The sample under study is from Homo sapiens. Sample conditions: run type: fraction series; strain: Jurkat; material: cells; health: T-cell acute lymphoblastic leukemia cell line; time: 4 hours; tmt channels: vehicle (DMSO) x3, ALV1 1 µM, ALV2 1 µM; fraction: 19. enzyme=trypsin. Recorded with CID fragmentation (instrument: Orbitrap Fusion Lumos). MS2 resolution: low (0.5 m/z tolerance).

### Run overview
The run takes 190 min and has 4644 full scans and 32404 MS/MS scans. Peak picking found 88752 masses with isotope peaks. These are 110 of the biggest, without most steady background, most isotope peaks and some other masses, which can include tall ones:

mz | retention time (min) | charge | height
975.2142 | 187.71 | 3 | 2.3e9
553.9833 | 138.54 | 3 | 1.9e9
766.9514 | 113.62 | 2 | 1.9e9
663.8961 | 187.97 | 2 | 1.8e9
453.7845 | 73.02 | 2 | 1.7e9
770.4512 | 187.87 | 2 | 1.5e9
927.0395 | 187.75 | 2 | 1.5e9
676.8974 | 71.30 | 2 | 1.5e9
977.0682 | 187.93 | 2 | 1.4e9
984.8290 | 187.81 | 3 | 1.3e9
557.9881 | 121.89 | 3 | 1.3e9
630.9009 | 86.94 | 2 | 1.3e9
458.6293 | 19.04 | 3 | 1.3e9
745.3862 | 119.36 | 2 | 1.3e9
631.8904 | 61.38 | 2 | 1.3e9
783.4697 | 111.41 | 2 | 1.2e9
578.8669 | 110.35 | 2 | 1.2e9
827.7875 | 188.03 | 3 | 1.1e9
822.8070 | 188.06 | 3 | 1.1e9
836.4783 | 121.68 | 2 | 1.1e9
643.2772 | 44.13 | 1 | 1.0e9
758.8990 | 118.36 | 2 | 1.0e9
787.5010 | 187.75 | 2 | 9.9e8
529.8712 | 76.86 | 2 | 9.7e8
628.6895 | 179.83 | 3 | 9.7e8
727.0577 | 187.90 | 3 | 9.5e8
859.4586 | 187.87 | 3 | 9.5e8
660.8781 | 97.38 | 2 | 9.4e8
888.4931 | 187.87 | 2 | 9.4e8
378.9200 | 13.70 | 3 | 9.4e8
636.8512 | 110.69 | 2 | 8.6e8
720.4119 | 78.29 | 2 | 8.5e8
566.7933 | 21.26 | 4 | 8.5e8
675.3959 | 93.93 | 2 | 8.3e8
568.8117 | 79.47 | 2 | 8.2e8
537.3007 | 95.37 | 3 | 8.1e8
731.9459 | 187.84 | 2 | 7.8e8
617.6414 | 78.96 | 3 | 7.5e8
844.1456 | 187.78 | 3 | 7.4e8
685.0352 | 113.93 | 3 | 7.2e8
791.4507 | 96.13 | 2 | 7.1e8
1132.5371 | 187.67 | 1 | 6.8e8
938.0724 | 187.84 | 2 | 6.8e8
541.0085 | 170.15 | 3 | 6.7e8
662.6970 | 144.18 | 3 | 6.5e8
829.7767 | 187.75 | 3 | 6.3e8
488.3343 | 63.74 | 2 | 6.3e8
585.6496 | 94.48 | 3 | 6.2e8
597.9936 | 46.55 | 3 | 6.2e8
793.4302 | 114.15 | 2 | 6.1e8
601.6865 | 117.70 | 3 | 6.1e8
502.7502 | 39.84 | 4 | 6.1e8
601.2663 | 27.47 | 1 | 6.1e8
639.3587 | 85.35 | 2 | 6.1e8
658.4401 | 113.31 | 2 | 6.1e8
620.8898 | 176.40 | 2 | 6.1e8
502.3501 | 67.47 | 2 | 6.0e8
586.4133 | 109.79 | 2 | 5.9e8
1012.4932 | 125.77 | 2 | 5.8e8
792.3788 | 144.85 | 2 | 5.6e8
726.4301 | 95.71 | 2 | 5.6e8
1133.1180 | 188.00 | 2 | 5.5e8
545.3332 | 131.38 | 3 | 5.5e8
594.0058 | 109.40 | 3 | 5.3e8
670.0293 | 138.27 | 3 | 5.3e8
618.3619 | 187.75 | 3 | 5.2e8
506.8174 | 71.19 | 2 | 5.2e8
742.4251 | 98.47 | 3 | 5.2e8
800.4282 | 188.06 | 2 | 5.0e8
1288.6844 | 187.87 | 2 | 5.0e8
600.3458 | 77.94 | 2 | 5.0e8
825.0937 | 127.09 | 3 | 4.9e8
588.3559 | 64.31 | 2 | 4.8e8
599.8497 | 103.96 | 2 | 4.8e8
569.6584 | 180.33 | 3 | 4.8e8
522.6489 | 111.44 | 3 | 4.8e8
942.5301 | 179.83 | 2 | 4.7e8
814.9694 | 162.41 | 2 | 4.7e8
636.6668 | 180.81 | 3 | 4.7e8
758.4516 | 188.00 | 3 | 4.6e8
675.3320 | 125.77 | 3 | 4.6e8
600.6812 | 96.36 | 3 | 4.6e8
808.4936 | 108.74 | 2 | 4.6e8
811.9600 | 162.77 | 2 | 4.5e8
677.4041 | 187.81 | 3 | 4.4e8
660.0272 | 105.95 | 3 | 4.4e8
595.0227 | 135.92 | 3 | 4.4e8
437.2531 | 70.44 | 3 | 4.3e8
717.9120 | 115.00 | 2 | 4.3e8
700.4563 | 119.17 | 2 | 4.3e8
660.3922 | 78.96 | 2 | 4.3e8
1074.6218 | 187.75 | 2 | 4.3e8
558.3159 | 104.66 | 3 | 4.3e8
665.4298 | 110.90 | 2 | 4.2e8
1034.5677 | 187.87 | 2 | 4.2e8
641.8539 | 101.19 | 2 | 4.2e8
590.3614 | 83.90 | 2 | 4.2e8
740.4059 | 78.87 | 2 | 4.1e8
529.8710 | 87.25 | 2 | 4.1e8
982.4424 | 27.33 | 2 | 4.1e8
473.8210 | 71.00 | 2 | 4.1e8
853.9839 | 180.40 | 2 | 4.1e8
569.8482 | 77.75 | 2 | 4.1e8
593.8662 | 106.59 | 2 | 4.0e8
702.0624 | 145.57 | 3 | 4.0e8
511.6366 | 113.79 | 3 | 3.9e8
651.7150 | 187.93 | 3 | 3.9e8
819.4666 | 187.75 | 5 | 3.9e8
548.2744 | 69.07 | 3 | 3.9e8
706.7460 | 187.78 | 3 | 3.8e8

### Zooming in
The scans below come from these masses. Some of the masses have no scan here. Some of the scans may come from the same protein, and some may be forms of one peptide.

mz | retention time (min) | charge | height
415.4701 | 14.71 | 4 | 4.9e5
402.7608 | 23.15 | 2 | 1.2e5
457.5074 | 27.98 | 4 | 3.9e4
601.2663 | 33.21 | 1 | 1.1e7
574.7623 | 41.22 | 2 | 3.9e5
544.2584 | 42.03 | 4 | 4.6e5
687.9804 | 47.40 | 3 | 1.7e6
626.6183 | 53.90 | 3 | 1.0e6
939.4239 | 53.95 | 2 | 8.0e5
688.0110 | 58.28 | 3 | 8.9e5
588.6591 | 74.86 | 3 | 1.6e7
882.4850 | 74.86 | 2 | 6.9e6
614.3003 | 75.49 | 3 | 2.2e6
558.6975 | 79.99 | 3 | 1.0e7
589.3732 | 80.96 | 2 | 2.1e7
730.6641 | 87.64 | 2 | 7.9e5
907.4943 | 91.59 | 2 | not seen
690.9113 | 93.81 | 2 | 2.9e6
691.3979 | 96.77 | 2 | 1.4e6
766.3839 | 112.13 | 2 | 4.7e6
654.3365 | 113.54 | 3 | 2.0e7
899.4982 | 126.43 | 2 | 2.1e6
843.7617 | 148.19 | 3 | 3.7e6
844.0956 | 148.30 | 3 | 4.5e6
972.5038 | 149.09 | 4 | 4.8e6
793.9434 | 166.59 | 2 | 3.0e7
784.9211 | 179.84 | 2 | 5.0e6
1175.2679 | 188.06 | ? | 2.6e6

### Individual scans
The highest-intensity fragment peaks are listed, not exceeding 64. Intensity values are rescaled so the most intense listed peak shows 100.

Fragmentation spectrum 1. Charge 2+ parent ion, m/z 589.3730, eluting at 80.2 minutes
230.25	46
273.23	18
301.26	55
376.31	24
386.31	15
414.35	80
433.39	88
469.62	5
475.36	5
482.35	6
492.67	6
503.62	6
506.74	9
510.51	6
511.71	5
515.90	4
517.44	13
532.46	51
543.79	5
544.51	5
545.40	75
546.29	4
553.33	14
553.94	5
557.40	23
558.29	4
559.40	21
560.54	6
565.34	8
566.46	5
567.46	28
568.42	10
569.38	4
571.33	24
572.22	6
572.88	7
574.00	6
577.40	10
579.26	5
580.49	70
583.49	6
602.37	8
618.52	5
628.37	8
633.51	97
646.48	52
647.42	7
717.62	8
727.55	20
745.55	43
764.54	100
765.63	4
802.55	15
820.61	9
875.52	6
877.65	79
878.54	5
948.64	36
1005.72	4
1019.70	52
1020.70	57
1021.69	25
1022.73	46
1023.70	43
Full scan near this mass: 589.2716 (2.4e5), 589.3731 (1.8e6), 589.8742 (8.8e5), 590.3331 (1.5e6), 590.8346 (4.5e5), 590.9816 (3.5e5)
Ions assigned: 376.31 -> y1, 433.39 -> y2, 532.46 -> y3, 633.51 -> y4, 764.54 -> y5, 877.65 -> y6, 301.26 -> b1, 414.35 -> b2, 545.40 -> b3, 646.48 -> b4, 745.55 -> b5, 802.55 -> b6, 628.37 -> b4-H2O, 727.55 -> b5-H2O, 273.23 -> a1, 386.31 -> a2, 517.44 -> a3, 618.52 -> a4, 717.62 -> a5, 580.49 -> precursor-H2O^2+, 546.29 -> b3 iso1, 647.42 -> b4 iso1, 765.63 -> y5 iso1, 878.54 -> y6 iso1
Possible peptides:
1. (tmt)-ALMTVGK(tmt) - 0.99
Source protein: Asparagine--tRNA ligase, cytoplasmic (NARS1, O43776)

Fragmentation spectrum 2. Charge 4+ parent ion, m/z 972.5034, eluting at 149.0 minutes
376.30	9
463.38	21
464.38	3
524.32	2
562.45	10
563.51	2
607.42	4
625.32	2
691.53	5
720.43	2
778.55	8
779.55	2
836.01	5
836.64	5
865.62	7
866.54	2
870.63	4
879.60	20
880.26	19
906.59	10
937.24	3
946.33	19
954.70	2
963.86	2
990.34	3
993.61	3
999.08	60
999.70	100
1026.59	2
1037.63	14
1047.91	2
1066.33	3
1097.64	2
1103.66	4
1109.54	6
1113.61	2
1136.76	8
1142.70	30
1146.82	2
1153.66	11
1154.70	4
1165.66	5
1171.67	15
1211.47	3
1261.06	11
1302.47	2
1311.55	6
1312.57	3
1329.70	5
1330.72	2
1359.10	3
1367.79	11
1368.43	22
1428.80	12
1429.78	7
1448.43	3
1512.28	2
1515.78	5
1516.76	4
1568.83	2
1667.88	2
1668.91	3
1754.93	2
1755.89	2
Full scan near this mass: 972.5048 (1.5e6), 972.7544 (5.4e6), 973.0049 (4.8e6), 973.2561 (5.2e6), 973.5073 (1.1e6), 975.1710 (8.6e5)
Ions assigned: 376.30 -> y1, 463.38 -> y2, 562.45 -> y3, 691.53 -> y4, 778.55 -> y5, 865.62 -> y6, 993.61 -> y7, 1153.66 -> y8, 1367.79 -> y10, 946.33 -> y15^2+, 836.01 -> b14^2+, 879.60 -> b15^2+, 963.86 -> b17^2+, 999.08 -> b18^2+, 1211.47 -> b22^2+, 1261.06 -> b23^2+, 464.38 -> y2 iso1, 563.51 -> y3 iso1, 779.55 -> y5 iso1, 866.54 -> y6 iso1, 1154.70 -> y8 iso1
Possible peptides:
1. (tmt)-LPSNSLGFTATHNTSPAAPPTEVTIC(cam)QSSEVSK(tmt) - 0.99
Source protein: Regulation of nuclear pre-mRNA domain-containing protein 2 (RPRD2, Q5VT52)

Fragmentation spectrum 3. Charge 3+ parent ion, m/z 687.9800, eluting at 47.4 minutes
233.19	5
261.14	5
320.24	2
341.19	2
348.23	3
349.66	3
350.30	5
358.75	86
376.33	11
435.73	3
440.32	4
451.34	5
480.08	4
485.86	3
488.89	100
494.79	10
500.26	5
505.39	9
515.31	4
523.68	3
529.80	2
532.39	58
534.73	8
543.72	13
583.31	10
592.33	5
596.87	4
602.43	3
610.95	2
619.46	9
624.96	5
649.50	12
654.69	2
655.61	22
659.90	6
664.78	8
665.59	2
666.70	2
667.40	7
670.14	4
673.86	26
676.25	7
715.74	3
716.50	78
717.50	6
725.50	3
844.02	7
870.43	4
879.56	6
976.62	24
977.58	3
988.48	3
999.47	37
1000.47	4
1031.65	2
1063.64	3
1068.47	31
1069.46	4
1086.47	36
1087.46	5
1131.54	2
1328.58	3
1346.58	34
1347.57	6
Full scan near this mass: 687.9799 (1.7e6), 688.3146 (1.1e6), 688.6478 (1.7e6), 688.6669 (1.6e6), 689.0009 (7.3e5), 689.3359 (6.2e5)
Ions assigned: 376.33 -> y1, 505.39 -> y2, 619.46 -> y3, 716.50 -> y4, 358.75 -> y4^2+, 879.56 -> y5, 440.32 -> y5^2+, 976.62 -> y6, 488.89 -> y6^2+, 1063.64 -> y7, 532.39 -> y7^2+, 596.87 -> y8^2+, 725.50 -> y10^2+, 870.43 -> b5, 999.47 -> b6, 500.26 -> b6^2+, 1086.47 -> b7, 592.33 -> b8^2+, 1346.58 -> b9, 844.02 -> b12^2+, 602.43 -> y3-NH3, 515.31 -> b3-H3PO4, 451.34 -> b6-H3PO4^2+, 988.48 -> b7-H3PO4, 1068.47 -> b7-H2O, 494.79 -> b7-H3PO4^2+, 534.73 -> b7-H2O^2+, 583.31 -> b8-H2O^2+, 1328.58 -> b9-H2O, 624.96 -> b9-H3PO4^2+, 664.78 -> b9-H2O^2+, 543.72 -> b7^2+ or b8-H3PO4^2+, 655.61 -> precursor-H3PO4^3+, 717.50 -> y4 iso1, 977.58 -> y6 iso1, 1000.47 -> b6 iso1, 1069.46 -> b7-H2O iso1, 1087.46 -> b7 iso1, 1347.57 -> b9 iso1
Possible peptides:
1. (tmt)-SES(ph)PC(cam)ESPYPNEK(tmt) - 0.80
2. (tmt)-S(ph)ESPC(cam)ESPYPNEK(tmt) - 0.15
The doubt is over which residue is modified.
Source protein: THO complex subunit 2 (THOC2, Q8NI27)

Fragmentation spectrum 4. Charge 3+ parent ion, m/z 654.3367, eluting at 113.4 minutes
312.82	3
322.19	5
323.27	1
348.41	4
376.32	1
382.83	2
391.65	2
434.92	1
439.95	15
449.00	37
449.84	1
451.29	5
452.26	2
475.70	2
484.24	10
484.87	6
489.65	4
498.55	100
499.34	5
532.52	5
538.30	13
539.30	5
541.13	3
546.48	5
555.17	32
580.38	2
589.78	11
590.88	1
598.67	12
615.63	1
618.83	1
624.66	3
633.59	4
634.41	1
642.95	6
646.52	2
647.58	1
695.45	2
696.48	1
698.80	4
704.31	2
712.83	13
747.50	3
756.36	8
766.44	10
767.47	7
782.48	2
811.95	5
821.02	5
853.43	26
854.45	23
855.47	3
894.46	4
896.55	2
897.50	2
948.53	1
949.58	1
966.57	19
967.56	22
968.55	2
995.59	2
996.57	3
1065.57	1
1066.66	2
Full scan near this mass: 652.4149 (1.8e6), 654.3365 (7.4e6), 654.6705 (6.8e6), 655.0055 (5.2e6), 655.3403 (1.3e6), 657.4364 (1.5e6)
Ions assigned: 322.19 -> y2, 451.29 -> y3, 538.30 -> y4, 766.44 -> y6, 853.43 -> y7, 966.57 -> y8, 484.24 -> y8^2+, 1065.57 -> y9, 312.82 -> b3^2+, 695.45 -> b4, 348.41 -> b4^2+, 782.48 -> b5, 449.00 -> b6^2+, 995.59 -> b7, 498.55 -> b7^2+, 555.17 -> b8^2+, 598.67 -> b9^2+, 712.83 -> b11^2+, 756.36 -> b12^2+, 439.95 -> b6-H2O^2+, 967.56 -> a7, 452.26 -> y3 iso1, 539.30 -> y4 iso1
Possible peptides:
1. (tmt)-HEQASNVLSDISEFR - 0.99
Source protein: THO complex subunit 2 (THOC2, Q8NI27)

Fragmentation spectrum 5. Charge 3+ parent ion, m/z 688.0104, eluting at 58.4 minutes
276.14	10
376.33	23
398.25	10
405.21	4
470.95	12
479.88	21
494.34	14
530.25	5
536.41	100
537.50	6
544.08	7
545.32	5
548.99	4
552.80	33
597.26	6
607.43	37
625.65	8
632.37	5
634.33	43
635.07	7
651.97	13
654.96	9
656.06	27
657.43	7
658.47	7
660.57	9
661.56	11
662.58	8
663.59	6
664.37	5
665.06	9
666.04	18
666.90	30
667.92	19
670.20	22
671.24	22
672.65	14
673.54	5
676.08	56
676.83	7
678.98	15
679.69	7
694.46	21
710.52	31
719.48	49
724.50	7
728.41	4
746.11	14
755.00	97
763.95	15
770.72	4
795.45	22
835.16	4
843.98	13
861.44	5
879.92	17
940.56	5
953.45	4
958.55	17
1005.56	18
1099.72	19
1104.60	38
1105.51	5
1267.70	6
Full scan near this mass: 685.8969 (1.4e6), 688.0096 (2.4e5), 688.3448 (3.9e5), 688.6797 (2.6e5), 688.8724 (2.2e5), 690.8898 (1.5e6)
Ions assigned: 376.33 -> y1, 536.41 -> y2, 607.43 -> y3, 694.46 -> y4, 795.45 -> y5, 398.25 -> y5^2+, 958.55 -> y6, 479.88 -> y6^2+, 632.37 -> b4, 861.44 -> b6, 1005.56 -> b8, 1104.60 -> b9, 552.80 -> b9^2+, 1267.70 -> b10, 634.33 -> b10^2+, 763.95 -> b13^2+, 843.98 -> b14^2+, 940.56 -> y6-H2O, 548.99 -> y8-H2O^2+, 494.34 -> b8-H2O^2+, 676.08 -> b11-H2O^2+, 719.48 -> b12-H2O^2+, 755.00 -> b13-H2O^2+, 835.16 -> b14-H2O^2+, 537.50 -> y2 iso1, 1105.51 -> b9 iso1
Possible peptides:
1. (tmt)-SLDSNDSGVYTSAC(cam)K(tmt) - 0.99
Source protein: Eomesodermin homolog (EOMES, O95936)

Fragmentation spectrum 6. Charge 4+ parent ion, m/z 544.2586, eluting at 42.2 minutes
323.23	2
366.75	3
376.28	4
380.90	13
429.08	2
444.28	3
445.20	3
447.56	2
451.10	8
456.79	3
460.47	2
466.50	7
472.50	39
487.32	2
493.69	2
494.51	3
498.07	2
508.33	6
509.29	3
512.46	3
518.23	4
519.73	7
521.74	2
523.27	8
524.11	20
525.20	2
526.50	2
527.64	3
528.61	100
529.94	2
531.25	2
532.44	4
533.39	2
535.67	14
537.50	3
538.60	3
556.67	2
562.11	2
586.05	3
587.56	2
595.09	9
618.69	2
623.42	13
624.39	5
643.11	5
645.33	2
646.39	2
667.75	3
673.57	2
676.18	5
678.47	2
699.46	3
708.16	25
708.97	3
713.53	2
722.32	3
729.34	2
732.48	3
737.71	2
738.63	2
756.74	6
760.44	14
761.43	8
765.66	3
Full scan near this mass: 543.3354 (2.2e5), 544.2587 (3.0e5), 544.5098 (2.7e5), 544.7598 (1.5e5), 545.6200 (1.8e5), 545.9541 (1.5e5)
Ions assigned: 508.33 -> y3, 645.33 -> y4, 595.09 -> y10^2+, 708.16 -> y12^2+, 472.50 -> y12^3+, 524.11 -> b2, 623.42 -> b3, 760.44 -> b4, 380.90 -> b4^2+, 525.20 -> b2 iso1, 624.39 -> b3 iso1, 761.43 -> b4 iso1
Possible peptides:
1. (tmt)-MYVHPESPNTGSHWM(ox)R - 0.99
Source protein: Eomesodermin homolog (EOMES, O95936)

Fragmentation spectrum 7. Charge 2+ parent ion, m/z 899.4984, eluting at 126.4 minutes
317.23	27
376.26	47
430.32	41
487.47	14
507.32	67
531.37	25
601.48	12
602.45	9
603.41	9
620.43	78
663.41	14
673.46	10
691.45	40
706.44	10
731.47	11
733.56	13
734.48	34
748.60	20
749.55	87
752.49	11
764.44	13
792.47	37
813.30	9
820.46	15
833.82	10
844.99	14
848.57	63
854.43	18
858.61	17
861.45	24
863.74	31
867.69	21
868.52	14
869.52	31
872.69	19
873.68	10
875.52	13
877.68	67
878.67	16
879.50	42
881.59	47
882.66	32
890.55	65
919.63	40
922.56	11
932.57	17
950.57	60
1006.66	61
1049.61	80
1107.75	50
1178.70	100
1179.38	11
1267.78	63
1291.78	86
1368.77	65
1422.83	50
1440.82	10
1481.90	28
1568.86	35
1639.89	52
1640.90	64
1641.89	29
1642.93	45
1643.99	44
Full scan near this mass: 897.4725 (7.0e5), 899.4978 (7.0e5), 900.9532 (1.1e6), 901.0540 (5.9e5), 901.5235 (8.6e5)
Ions assigned: 376.26 -> y1, 507.32 -> y2, 620.43 -> y3, 749.55 -> y4, 848.57 -> y5, 919.63 -> y6, 1006.66 -> y7, 1107.75 -> y8, 1267.78 -> y9, 1368.77 -> y10, 1481.90 -> y11, 317.23 -> b1, 430.32 -> b2, 531.37 -> b3, 691.45 -> b4, 792.47 -> b5, 879.50 -> b6, 950.57 -> b7, 1049.61 -> b8, 1178.70 -> b9, 1291.78 -> b10, 1422.83 -> b11, 603.41 -> y3-NH3, 731.47 -> y4-H2O, 673.46 -> b4-H2O, 861.45 -> b6-H2O, 932.57 -> b7-H2O, 663.41 -> a4, 764.44 -> a5, 922.56 -> a7, 890.55 -> precursor-H2O^2+
Possible peptides:
1. (tmt)-SLTC(cam)TSAVEIMK(tmt) - 0.99
Source protein: Ribosomal protein S6 kinase alpha-5 (RPS6KA5, O75582)

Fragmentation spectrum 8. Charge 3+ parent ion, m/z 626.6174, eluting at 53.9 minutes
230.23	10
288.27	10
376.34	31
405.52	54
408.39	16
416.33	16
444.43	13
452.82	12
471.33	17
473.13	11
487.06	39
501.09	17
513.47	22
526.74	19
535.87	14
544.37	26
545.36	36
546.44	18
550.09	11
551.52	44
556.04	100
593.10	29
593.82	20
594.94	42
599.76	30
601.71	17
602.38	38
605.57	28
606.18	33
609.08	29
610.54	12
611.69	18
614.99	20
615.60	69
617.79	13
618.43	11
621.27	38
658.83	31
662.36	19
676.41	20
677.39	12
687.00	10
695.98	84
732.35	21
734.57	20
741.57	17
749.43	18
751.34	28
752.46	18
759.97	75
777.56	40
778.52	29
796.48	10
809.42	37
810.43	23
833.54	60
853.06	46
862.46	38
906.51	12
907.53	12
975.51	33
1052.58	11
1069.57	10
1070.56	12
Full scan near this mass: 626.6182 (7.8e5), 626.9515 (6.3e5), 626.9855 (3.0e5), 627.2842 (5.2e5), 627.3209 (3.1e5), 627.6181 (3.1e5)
Ions assigned: 288.27 -> y2, 416.33 -> y3, 545.36 -> y4, 676.41 -> y5, 777.56 -> y6, 906.51 -> y7, 1069.57 -> y8, 609.08 -> y9^2+, 605.57 -> b3, 662.36 -> b4, 809.42 -> b5, 487.06 -> b6^2+, 551.52 -> b7^2+, 601.71 -> b8^2+, 810.43 -> b5 iso1
Possible peptides:
1. (tmt)-SC(cam)QGM(ox)YETMEQLR - 0.99
Source protein: TBC1 domain family member 10B (TBC1D10B, Q4KMP7)

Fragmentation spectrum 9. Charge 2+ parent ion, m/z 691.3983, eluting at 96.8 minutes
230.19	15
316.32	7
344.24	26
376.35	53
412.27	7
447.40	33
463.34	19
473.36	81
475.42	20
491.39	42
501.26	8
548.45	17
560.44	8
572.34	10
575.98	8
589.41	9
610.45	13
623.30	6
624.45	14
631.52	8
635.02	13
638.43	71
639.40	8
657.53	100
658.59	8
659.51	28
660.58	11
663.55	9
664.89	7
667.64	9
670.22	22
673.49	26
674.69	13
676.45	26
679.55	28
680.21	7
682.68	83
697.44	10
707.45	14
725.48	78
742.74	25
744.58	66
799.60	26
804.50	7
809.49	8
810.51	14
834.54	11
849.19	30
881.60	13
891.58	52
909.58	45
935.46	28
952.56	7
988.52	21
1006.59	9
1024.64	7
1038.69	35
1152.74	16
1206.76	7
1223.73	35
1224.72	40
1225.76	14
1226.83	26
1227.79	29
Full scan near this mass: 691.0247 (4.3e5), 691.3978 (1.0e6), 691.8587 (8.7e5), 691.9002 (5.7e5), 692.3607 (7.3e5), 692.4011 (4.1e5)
Ions assigned: 376.35 -> y1, 560.44 -> y3, 657.53 -> y4, 744.58 -> y5, 891.58 -> y6, 1038.69 -> y7, 344.24 -> b1, 491.39 -> b2, 638.43 -> b3, 725.48 -> b4, 909.58 -> b6, 1006.59 -> b7, 707.45 -> b4-H2O, 804.50 -> b5-H2O, 988.52 -> b7-H2O, 316.32 -> a1, 463.34 -> a2, 610.45 -> a3, 697.44 -> a4, 881.60 -> a6, 473.36 -> y2 or b2-H2O, 682.68 -> precursor-H2O^2+, 658.59 -> y4 iso1
Possible peptides:
1. (tmt)-NFFSPSPK(tmt) - 0.99
Source protein: Negative elongation factor B (NELFB, Q8WX92)

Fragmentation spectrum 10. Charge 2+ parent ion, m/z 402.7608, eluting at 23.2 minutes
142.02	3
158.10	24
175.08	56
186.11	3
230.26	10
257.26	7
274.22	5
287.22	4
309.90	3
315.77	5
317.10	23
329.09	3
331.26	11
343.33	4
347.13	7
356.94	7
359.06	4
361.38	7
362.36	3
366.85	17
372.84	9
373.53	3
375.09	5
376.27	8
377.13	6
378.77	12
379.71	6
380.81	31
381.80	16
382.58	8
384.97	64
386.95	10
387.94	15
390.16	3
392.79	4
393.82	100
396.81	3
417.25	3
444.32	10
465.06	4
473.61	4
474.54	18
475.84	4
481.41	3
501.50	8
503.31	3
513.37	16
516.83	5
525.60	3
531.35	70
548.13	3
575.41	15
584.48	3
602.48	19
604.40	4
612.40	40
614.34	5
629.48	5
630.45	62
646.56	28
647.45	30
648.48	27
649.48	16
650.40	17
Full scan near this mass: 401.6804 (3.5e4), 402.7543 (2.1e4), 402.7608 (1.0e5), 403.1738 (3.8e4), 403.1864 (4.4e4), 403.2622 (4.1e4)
Ions assigned: no ion series assigned
Possible peptides: not identified

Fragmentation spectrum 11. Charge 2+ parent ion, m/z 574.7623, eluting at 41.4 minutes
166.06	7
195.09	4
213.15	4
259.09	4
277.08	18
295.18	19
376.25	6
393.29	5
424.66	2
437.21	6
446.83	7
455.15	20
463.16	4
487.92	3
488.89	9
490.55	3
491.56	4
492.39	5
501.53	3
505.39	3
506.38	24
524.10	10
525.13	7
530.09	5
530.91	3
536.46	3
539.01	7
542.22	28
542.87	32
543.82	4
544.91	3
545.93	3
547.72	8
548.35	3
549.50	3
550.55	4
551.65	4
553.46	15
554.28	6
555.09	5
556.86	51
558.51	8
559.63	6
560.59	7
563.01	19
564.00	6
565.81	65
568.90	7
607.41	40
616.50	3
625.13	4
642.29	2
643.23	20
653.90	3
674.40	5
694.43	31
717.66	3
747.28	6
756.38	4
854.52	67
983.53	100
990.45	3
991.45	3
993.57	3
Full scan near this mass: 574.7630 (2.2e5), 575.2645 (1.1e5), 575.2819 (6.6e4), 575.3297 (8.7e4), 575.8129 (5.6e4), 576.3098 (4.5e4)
Ions assigned: 166.06 -> y1, 295.18 -> y2, 455.15 -> y3, 542.22 -> y4, 643.23 -> y5, 756.38 -> y6, 393.29 -> b1, 506.38 -> b2, 607.41 -> b3, 694.43 -> b4, 854.52 -> b5, 983.53 -> b6, 277.08 -> y2-H2O, 437.21 -> y3-H2O, 524.10 -> y4-H2O, 565.81 -> precursor-H2O^2+
Possible peptides:
1. (tmt)-YITSC(cam)EM(ox) - 0.99
Source protein: THO complex subunit 2 (THOC2, Q8NI27)

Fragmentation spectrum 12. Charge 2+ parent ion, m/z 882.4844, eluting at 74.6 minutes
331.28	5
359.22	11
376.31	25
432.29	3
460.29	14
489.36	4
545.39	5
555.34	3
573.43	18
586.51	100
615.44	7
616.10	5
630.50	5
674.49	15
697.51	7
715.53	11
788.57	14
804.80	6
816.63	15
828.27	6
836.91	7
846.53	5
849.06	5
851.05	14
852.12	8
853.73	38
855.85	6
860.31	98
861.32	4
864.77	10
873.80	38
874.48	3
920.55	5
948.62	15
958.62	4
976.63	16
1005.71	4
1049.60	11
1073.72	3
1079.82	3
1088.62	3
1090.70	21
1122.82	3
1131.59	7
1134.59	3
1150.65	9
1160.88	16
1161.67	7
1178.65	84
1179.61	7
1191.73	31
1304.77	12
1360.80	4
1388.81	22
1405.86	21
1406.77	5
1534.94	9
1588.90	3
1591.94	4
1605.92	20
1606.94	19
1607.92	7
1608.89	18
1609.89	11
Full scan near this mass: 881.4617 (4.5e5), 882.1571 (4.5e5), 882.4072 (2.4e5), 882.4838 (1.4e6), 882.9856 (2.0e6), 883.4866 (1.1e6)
Ions assigned: 376.31 -> y1, 489.36 -> y2, 586.51 -> y3, 715.53 -> y4, 816.63 -> y5, 976.63 -> y6, 1090.70 -> y7, 1191.73 -> y8, 1304.77 -> y9, 1405.86 -> y10, 359.22 -> b1, 460.29 -> b2, 573.43 -> b3, 674.49 -> b4, 788.57 -> b5, 948.62 -> b6, 1049.60 -> b7, 1178.65 -> b8, 1388.81 -> b10, 697.51 -> y4-H2O, 958.62 -> y6-H2O, 1073.72 -> y7-NH3, 555.34 -> b3-H2O, 331.28 -> a1, 432.29 -> a2, 545.39 -> a3, 920.55 -> a6, 1150.65 -> a8, 1360.80 -> a10, 873.80 -> precursor-H2O^2+, 1179.61 -> b8 iso1, 1406.77 -> y10 iso1
Possible peptides:
1. (tmt)-ETLTNC(cam)TEPLK(tmt) - 0.99
Source protein: Negative elongation factor B (NELFB, Q8WX92)

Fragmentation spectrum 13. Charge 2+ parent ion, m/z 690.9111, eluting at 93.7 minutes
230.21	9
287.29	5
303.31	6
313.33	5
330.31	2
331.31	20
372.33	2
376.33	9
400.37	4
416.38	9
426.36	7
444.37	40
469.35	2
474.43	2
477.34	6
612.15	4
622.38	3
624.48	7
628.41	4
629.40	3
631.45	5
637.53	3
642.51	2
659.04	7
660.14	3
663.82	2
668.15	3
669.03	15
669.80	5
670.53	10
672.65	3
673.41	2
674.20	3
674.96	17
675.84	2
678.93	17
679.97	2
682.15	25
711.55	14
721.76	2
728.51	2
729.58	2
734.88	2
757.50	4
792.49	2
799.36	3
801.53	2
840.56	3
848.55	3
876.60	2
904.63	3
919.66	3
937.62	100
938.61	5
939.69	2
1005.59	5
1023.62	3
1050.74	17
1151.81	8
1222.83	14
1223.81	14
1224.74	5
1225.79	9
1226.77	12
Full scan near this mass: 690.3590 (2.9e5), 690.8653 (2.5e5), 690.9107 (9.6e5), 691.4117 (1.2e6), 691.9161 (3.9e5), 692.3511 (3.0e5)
Ions assigned: 376.33 -> y1, 477.34 -> y2, 624.48 -> y3, 711.55 -> y4, 840.56 -> y5, 937.62 -> y6, 469.35 -> y6^2+, 1050.74 -> y7, 331.31 -> b1, 444.37 -> b2, 670.53 -> b4, 757.50 -> b5, 904.63 -> b6, 1005.59 -> b7, 919.66 -> y6-H2O, 426.36 -> b2-H2O, 303.31 -> a1, 416.38 -> a2, 642.51 -> a4, 729.58 -> a5, 682.15 -> precursor-H2O^2+, 938.61 -> y6 iso1
Possible peptides:
1. (tmt)-TLPESFTK(tmt) - 0.99
Source protein: Negative elongation factor B (NELFB, Q8WX92)

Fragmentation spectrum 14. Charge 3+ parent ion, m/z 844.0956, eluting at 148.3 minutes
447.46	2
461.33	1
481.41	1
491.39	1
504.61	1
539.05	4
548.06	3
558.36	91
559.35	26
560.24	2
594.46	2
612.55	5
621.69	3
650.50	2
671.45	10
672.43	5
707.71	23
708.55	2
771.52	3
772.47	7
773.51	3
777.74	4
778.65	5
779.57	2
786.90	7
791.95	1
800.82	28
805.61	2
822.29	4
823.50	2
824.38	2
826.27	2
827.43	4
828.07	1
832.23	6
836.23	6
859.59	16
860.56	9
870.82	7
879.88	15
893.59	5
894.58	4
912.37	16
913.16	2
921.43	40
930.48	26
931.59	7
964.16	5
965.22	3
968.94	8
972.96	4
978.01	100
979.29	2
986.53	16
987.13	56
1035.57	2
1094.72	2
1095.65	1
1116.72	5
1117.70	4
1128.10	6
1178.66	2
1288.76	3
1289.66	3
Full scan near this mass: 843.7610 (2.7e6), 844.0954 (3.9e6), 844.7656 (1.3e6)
Ions assigned: 461.33 -> y4, 558.36 -> y5, 671.45 -> y6, 772.47 -> y7, 859.59 -> y8, 1116.72 -> y10, 1288.76 -> y12, 912.37 -> y18^2+, 650.50 -> b11^2+, 707.71 -> b12^2+, 800.82 -> b13^2+, 879.88 -> b15^2+, 987.13 -> b17^2+, 1035.57 -> b18^2+, 1128.10 -> b20^2+, 1178.66 -> b21^2+, 921.43 -> b16-H2O^2+, 978.01 -> b17-H2O^2+, 930.48 -> y9 or b16^2+, 559.35 -> y5 iso1, 672.43 -> y6 iso1, 773.51 -> y7 iso1, 860.56 -> y8 iso1, 1117.70 -> y10 iso1
Possible peptides:
1. (tmt)-N(deam)HLLADGGSFGDWASTIPGQTR - 0.85
Source protein: Rho GTPase-activating protein 10 (ARHGAP10, A1A4S6)

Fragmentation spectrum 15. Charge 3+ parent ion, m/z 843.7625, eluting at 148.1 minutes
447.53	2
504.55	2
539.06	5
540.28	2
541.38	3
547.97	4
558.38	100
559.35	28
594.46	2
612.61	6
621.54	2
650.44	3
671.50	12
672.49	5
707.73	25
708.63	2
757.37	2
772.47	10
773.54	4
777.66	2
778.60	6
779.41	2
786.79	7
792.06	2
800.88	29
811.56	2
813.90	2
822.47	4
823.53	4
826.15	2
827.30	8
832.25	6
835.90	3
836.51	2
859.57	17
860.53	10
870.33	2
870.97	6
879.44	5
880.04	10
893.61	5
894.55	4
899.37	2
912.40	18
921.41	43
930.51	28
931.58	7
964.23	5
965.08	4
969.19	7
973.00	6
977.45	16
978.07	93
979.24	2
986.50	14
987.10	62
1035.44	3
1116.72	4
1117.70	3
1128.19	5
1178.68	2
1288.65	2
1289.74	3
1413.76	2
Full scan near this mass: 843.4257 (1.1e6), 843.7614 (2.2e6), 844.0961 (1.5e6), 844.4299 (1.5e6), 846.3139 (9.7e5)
Against scan 14, this peptide measures about 1.00 Da lighter. Recurring here: scan 14's b15^2+, y5, y6, y7, y8, y10, y12 and y18^2+.
Ions assigned: 558.38 -> y5, 671.50 -> y6, 772.47 -> y7, 859.57 -> y8, 1116.72 -> y10, 1288.65 -> y12, 912.40 -> y18^2+, 594.46 -> b3, 778.60 -> b5, 893.61 -> b6, 547.97 -> b9^2+, 1413.76 -> b12, 707.73 -> b12^2+, 800.88 -> b13^2+, 879.44 -> b15^2+, 986.50 -> b17^2+, 541.38 -> y5-NH3, 977.45 -> b17-H2O^2+, 921.41 -> b16-H2O^2+ or b16-NH3^2+, 559.35 -> y5 iso1, 672.49 -> y6 iso1, 773.54 -> y7 iso1, 779.41 -> b5 iso1, 860.53 -> y8 iso1, 894.55 -> b6 iso1, 1117.70 -> y10 iso1
Possible peptides:
1. (tmt)-NHLLADGGSFGDWASTIPGQTR - 0.99
Source protein: Rho GTPase-activating protein 10 (ARHGAP10, A1A4S6)

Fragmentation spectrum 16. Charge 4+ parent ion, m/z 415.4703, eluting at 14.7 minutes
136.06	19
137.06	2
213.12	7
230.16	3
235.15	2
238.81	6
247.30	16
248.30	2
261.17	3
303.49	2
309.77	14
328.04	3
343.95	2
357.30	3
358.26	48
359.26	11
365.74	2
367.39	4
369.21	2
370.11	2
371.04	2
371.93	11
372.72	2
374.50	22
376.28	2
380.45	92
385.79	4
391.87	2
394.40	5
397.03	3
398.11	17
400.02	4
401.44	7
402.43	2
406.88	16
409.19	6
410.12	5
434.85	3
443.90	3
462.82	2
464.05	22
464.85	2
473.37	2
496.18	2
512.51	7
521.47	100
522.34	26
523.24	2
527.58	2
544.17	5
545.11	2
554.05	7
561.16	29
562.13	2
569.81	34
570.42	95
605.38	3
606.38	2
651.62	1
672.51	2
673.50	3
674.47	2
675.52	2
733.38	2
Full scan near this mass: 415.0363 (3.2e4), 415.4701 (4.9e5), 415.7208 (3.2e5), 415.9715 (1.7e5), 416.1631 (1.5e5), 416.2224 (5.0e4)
Ions assigned: 409.19 -> y3, 605.38 -> y5, 371.93 -> y6^2+, 464.05 -> y8^2+, 521.47 -> y9^2+, 569.81 -> y10^2+, 380.45 -> y10^3+, 358.26 -> b1, 733.38 -> b4, 309.77 -> y8^3+ or b3^2+, 561.16 -> y10-H2O^2+ or y10-NH3^2+, 136.06 -> Y immonium, 359.26 -> b1 iso1
Possible peptides:
1. (tmt)-QYPDSPHPVPHR - 0.85
Source protein: Regulation of nuclear pre-mRNA domain-containing protein 2 (RPRD2, Q5VT52)

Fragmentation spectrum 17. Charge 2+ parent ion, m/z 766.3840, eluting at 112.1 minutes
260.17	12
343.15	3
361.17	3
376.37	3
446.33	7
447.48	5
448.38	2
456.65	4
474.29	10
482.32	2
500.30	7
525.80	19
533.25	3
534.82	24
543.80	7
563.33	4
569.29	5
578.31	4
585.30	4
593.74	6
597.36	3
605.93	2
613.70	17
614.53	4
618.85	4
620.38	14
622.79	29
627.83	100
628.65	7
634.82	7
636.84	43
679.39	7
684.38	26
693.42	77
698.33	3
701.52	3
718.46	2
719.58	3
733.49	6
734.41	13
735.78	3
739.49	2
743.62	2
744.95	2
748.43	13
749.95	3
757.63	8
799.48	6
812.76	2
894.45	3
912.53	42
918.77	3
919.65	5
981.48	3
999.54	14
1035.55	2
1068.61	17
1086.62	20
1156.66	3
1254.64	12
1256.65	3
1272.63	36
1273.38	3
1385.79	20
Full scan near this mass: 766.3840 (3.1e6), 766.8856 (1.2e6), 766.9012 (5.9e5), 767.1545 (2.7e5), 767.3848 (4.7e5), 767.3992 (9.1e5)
Ions assigned: 260.17 -> y2, 446.33 -> y3, 533.25 -> y4, 620.38 -> y5, 733.49 -> y6, 482.32 -> b2, 597.36 -> b3, 698.33 -> b4, 799.48 -> b5, 912.53 -> b6, 999.54 -> b7, 1086.62 -> b8, 1272.63 -> b9, 636.84 -> b9^2+, 1385.79 -> b10, 693.42 -> b10^2+, 894.45 -> b6-H2O, 981.48 -> b7-H2O, 1068.61 -> b8-H2O, 534.82 -> b8-H2O^2+, 1254.64 -> b9-H2O, 627.83 -> b9-H2O^2+, 684.38 -> b10-H2O^2+, 569.29 -> a3, 757.63 -> precursor-H2O^2+
Possible peptides:
1. (tmt)-HDDTTISSWLQ - 0.99
Source protein: THO complex subunit 2 (THOC2, Q8NI27)

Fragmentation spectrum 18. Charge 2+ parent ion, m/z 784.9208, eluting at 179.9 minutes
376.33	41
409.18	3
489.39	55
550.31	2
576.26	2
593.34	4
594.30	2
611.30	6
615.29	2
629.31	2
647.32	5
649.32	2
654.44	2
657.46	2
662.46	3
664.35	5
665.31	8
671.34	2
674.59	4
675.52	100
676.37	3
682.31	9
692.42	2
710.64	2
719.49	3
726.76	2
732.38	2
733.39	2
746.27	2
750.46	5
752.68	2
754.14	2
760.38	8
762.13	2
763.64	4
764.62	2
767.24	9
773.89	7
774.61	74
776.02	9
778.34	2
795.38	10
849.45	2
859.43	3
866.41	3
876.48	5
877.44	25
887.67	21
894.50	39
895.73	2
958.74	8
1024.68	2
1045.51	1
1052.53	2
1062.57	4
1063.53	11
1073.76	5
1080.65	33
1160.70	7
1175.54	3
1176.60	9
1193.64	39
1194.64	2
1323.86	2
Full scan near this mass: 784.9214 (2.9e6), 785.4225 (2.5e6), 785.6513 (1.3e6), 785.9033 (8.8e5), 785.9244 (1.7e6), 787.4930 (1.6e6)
Ions assigned: 376.33 -> y1, 489.39 -> y2, 675.52 -> y3, 774.61 -> y4, 887.67 -> y5, 958.74 -> y6, 1073.76 -> y7, 1160.70 -> y8, 1323.86 -> y9, 662.46 -> y9^2+, 719.49 -> y10^2+, 409.18 -> b3, 611.30 -> b5, 682.31 -> b6, 795.38 -> b7, 894.50 -> b8, 1080.65 -> b9, 1193.64 -> b10, 593.34 -> b5-H2O, 664.35 -> b6-H2O, 665.31 -> b6-NH3, 876.48 -> b8-H2O, 877.44 -> b8-NH3, 1062.57 -> b9-H2O, 1063.53 -> b9-NH3, 1175.54 -> b10-H2O, 1176.60 -> b10-NH3, 776.02 -> precursor-H2O^2+, 676.37 -> y3 iso1, 1194.64 -> b10 iso1
Possible peptides:
1. MNYSDAIVWLK(tmt) - 0.99
Source protein: Asparagine--tRNA ligase, cytoplasmic (NARS1, O43776)

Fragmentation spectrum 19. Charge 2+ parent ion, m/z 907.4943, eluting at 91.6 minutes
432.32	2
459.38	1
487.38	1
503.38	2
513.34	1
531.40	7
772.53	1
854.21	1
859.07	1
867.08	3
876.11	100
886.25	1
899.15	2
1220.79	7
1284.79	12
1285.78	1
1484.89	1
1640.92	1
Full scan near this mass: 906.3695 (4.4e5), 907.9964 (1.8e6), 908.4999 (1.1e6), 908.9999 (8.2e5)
Ions assigned: 531.40 -> b3, 513.34 -> b3-H2O, 503.38 -> a3
Possible peptides:
1. (tmt)-SLTC(cam)TSAVEIM(ox)K(tmt) - 0.60
Source protein: Ribosomal protein S6 kinase alpha-5 (RPS6KA5, O75582), if the peptide is right

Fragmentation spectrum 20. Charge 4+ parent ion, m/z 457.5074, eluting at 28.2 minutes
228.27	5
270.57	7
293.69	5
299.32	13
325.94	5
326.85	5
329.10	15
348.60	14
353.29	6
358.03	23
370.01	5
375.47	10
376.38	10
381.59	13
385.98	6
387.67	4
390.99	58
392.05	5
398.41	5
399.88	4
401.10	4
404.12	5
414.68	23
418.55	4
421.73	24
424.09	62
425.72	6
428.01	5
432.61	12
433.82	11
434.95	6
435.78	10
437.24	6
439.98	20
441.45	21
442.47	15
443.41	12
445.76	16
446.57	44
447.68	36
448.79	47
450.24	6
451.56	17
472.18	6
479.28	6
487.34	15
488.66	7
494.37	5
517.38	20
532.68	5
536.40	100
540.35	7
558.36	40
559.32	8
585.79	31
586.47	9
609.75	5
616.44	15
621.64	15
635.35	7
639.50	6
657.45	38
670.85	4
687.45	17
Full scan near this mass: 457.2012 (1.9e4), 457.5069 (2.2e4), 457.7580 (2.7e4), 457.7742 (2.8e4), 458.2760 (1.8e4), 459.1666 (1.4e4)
Ions assigned: 487.34 -> y5, 558.36 -> y6, 657.45 -> y7, 621.64 -> y12^2+, 586.47 -> b3, 375.47 -> b4^2+, 536.40 -> b7^2+, 585.79 -> b8^2+, 390.99 -> b8^3+, 424.09 -> b9^3+, 329.10 -> y3 or y7^2+, 559.32 -> y6 iso1
Possible peptides:
1. K(tmt)LDYGQHVVAGTPGR - 0.65
2. (tmt)-KLDYGQHVVAGTPGR - 0.25
The doubt is over which residue is modified.
Source protein: Eukaryotic initiation factor 4A-III (EIF4A3, P38919)

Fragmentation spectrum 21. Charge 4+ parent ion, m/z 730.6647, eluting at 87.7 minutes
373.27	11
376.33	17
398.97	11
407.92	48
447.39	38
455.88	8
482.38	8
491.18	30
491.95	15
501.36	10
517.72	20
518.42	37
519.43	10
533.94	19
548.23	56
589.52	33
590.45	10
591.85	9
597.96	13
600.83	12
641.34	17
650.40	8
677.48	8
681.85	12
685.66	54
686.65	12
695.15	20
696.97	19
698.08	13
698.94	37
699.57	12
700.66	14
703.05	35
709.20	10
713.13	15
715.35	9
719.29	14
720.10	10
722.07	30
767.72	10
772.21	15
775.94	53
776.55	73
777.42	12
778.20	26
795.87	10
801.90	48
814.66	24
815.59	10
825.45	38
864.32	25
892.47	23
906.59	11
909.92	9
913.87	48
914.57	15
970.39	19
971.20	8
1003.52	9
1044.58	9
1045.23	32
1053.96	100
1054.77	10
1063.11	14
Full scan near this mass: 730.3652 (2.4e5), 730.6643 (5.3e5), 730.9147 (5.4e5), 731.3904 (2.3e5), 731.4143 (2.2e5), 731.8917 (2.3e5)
Ions assigned: 376.33 -> y1, 447.39 -> y2, 518.42 -> y3, 589.52 -> y4, 814.66 -> y6, 407.92 -> y6^2+, 685.66 -> y11^2+, 913.87 -> y13^2+, 970.39 -> y14^2+, 1063.11 -> y16^2+, 455.88 -> b6^2+, 548.23 -> b8^2+, 775.94 -> b10^2+, 1053.96 -> b15^2+, 703.05 -> b15^3+, 801.90 -> b18^3+, 825.45 -> b19^3+, 892.47 -> b6-H2O, 864.32 -> y12^2+ or b12-H2O^2+, 519.43 -> y3 iso1, 590.45 -> y4 iso1, 815.59 -> y6 iso1
Possible peptides:
1. (tmt)-INHSNN(deam)AIVK(tmt)PPEMTPQAAAK(tmt) - 0.45
2. (tmt)-INHSN(deam)NAIVK(tmt)PPEMTPQAAAK(tmt) - 0.25
3. (tmt)-IN(deam)HSNNAIVK(tmt)PPEMTPQAAAK(tmt) - 0.25
The doubt is over which residue is modified.
Source protein: Isoform 2 of Splicing regulatory glutamine/lysine-rich protein 1 (SREK1, Q8WXA9-2) (or a close relative)

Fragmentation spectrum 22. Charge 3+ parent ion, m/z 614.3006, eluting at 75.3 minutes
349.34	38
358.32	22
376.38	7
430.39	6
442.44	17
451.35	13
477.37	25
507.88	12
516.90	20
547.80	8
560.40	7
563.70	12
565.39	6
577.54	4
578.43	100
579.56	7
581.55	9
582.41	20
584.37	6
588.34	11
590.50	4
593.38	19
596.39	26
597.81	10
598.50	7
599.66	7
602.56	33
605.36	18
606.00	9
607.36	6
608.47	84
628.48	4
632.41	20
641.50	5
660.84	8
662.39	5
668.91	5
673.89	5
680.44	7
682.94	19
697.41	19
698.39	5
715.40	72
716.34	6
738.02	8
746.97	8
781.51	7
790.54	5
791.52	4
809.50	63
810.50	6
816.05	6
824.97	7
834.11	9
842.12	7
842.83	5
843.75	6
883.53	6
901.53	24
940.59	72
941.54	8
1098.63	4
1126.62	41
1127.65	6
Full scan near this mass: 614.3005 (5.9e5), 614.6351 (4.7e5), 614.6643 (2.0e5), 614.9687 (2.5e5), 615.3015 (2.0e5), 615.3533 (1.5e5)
Ions assigned: 349.34 -> y3, 477.37 -> y4, 578.43 -> y5, 715.40 -> y6, 358.32 -> y6^2+, 901.53 -> y7, 451.35 -> y7^2+, 516.90 -> y8^2+, 581.55 -> y9^2+, 430.39 -> b2, 593.38 -> b3, 680.44 -> b4, 809.50 -> b5, 940.59 -> b6, 1126.62 -> b7, 563.70 -> b7^2+, 632.41 -> b8^2+, 682.94 -> b9^2+, 746.97 -> b10^2+, 790.54 -> b11^2+, 834.11 -> b12^2+, 560.40 -> y5-H2O, 883.53 -> y7-H2O, 442.44 -> y7-H2O^2+, 507.88 -> y8-H2O^2+, 565.39 -> a3, 697.41 -> y6-H2O or y11-H2O^2+, 608.47 -> precursor-H2O^3+, 579.56 -> y5 iso1, 716.34 -> y6 iso1, 810.50 -> b5 iso1, 941.54 -> b6 iso1, 1127.65 -> b7 iso1
Possible peptides:
1. (tmt)-SIYSEMWHTQSSR - 0.99
Source protein: Iron-sulfur clusters transporter ABCB7, mitochondrial (ABCB7, O75027)

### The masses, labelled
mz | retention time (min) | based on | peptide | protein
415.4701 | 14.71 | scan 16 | (tmt)-QYPDSPHPVPHR | RPRD2
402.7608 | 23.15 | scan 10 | unlabelled | -
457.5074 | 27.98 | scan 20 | K(tmt)LDYGQHVVAGTPGR (site uncertain) | EIF4A3
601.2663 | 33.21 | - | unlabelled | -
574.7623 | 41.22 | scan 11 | (tmt)-YITSC(cam)EM(ox) | THOC2
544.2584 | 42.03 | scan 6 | (tmt)-MYVHPESPNTGSHWM(ox)R | EOMES
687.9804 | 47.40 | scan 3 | (tmt)-SES(ph)PC(cam)ESPYPNEK(tmt) (site uncertain) | THOC2
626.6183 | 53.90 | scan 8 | (tmt)-SC(cam)QGM(ox)YETMEQLR | TBC1D10B
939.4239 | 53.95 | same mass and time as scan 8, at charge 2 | (tmt)-SC(cam)QGM(ox)YETMEQLR | TBC1D10B
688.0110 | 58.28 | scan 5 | (tmt)-SLDSNDSGVYTSAC(cam)K(tmt) | EOMES
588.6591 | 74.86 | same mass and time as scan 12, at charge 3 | (tmt)-ETLTNC(cam)TEPLK(tmt) | NELFB
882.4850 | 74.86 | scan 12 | (tmt)-ETLTNC(cam)TEPLK(tmt) | NELFB
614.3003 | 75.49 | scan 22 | (tmt)-SIYSEMWHTQSSR | ABCB7
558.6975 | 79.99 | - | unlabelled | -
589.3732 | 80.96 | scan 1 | (tmt)-ALMTVGK(tmt) | NARS1
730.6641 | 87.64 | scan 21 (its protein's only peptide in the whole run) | (tmt)-INHSNN(deam)AIVK(tmt)PPEMTPQAAAK(tmt) (site uncertain) | SREK1 (or a close relative) (rests on one peptide)
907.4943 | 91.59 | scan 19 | (tmt)-SLTC(cam)TSAVEIM(ox)K(tmt) (uncertain) | RPS6KA5, if the peptide is right
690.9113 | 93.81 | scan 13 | (tmt)-TLPESFTK(tmt) | NELFB
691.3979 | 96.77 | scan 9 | (tmt)-NFFSPSPK(tmt) | NELFB
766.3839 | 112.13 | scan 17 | (tmt)-HDDTTISSWLQ | THOC2
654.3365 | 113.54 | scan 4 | (tmt)-HEQASNVLSDISEFR | THOC2
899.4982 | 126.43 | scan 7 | (tmt)-SLTC(cam)TSAVEIMK(tmt) | RPS6KA5
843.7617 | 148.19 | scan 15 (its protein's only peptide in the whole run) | (tmt)-NHLLADGGSFGDWASTIPGQTR | ARHGAP10 (rests on one peptide)
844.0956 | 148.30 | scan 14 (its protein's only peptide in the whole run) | (tmt)-N(deam)HLLADGGSFGDWASTIPGQTR | ARHGAP10 (rests on one peptide)
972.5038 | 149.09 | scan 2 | (tmt)-LPSNSLGFTATHNTSPAAPPTEVTIC(cam)QSSEVSK(tmt) | RPRD2
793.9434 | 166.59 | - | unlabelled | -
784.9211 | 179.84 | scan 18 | MNYSDAIVWLK(tmt) | NARS1
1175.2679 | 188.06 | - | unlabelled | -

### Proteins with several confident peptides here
- Scans 1 and 18: 2 peptides of Asparagine--tRNA ligase, cytoplasmic (NARS1, O43776). These scans cover residues 32-38 and 391-401 of its 548 residues.
- Scans 2 and 16: 2 peptides of Regulation of nuclear pre-mRNA domain-containing protein 2 (RPRD2, Q5VT52). These scans cover residues 624-656 and 961-972 of its 1461 residues.
- Scans 3, 4, 11 and 17: 4 peptides of THO complex subunit 2 (THOC2, Q8NI27). These scans cover residues 63-77, 630-640, 849-855 and 1514-1526 of its 1593 residues.
- Scans 5 and 6: 2 peptides of Eomesodermin homolog (EOMES, O95936). These scans cover residues 349-364 and 627-641 of its 686 residues.
- Scans 9, 12 and 13: 3 peptides of Negative elongation factor B (NELFB, Q8WX92). These scans cover residues 18-28, 186-193 and 406-413 of its 580 residues.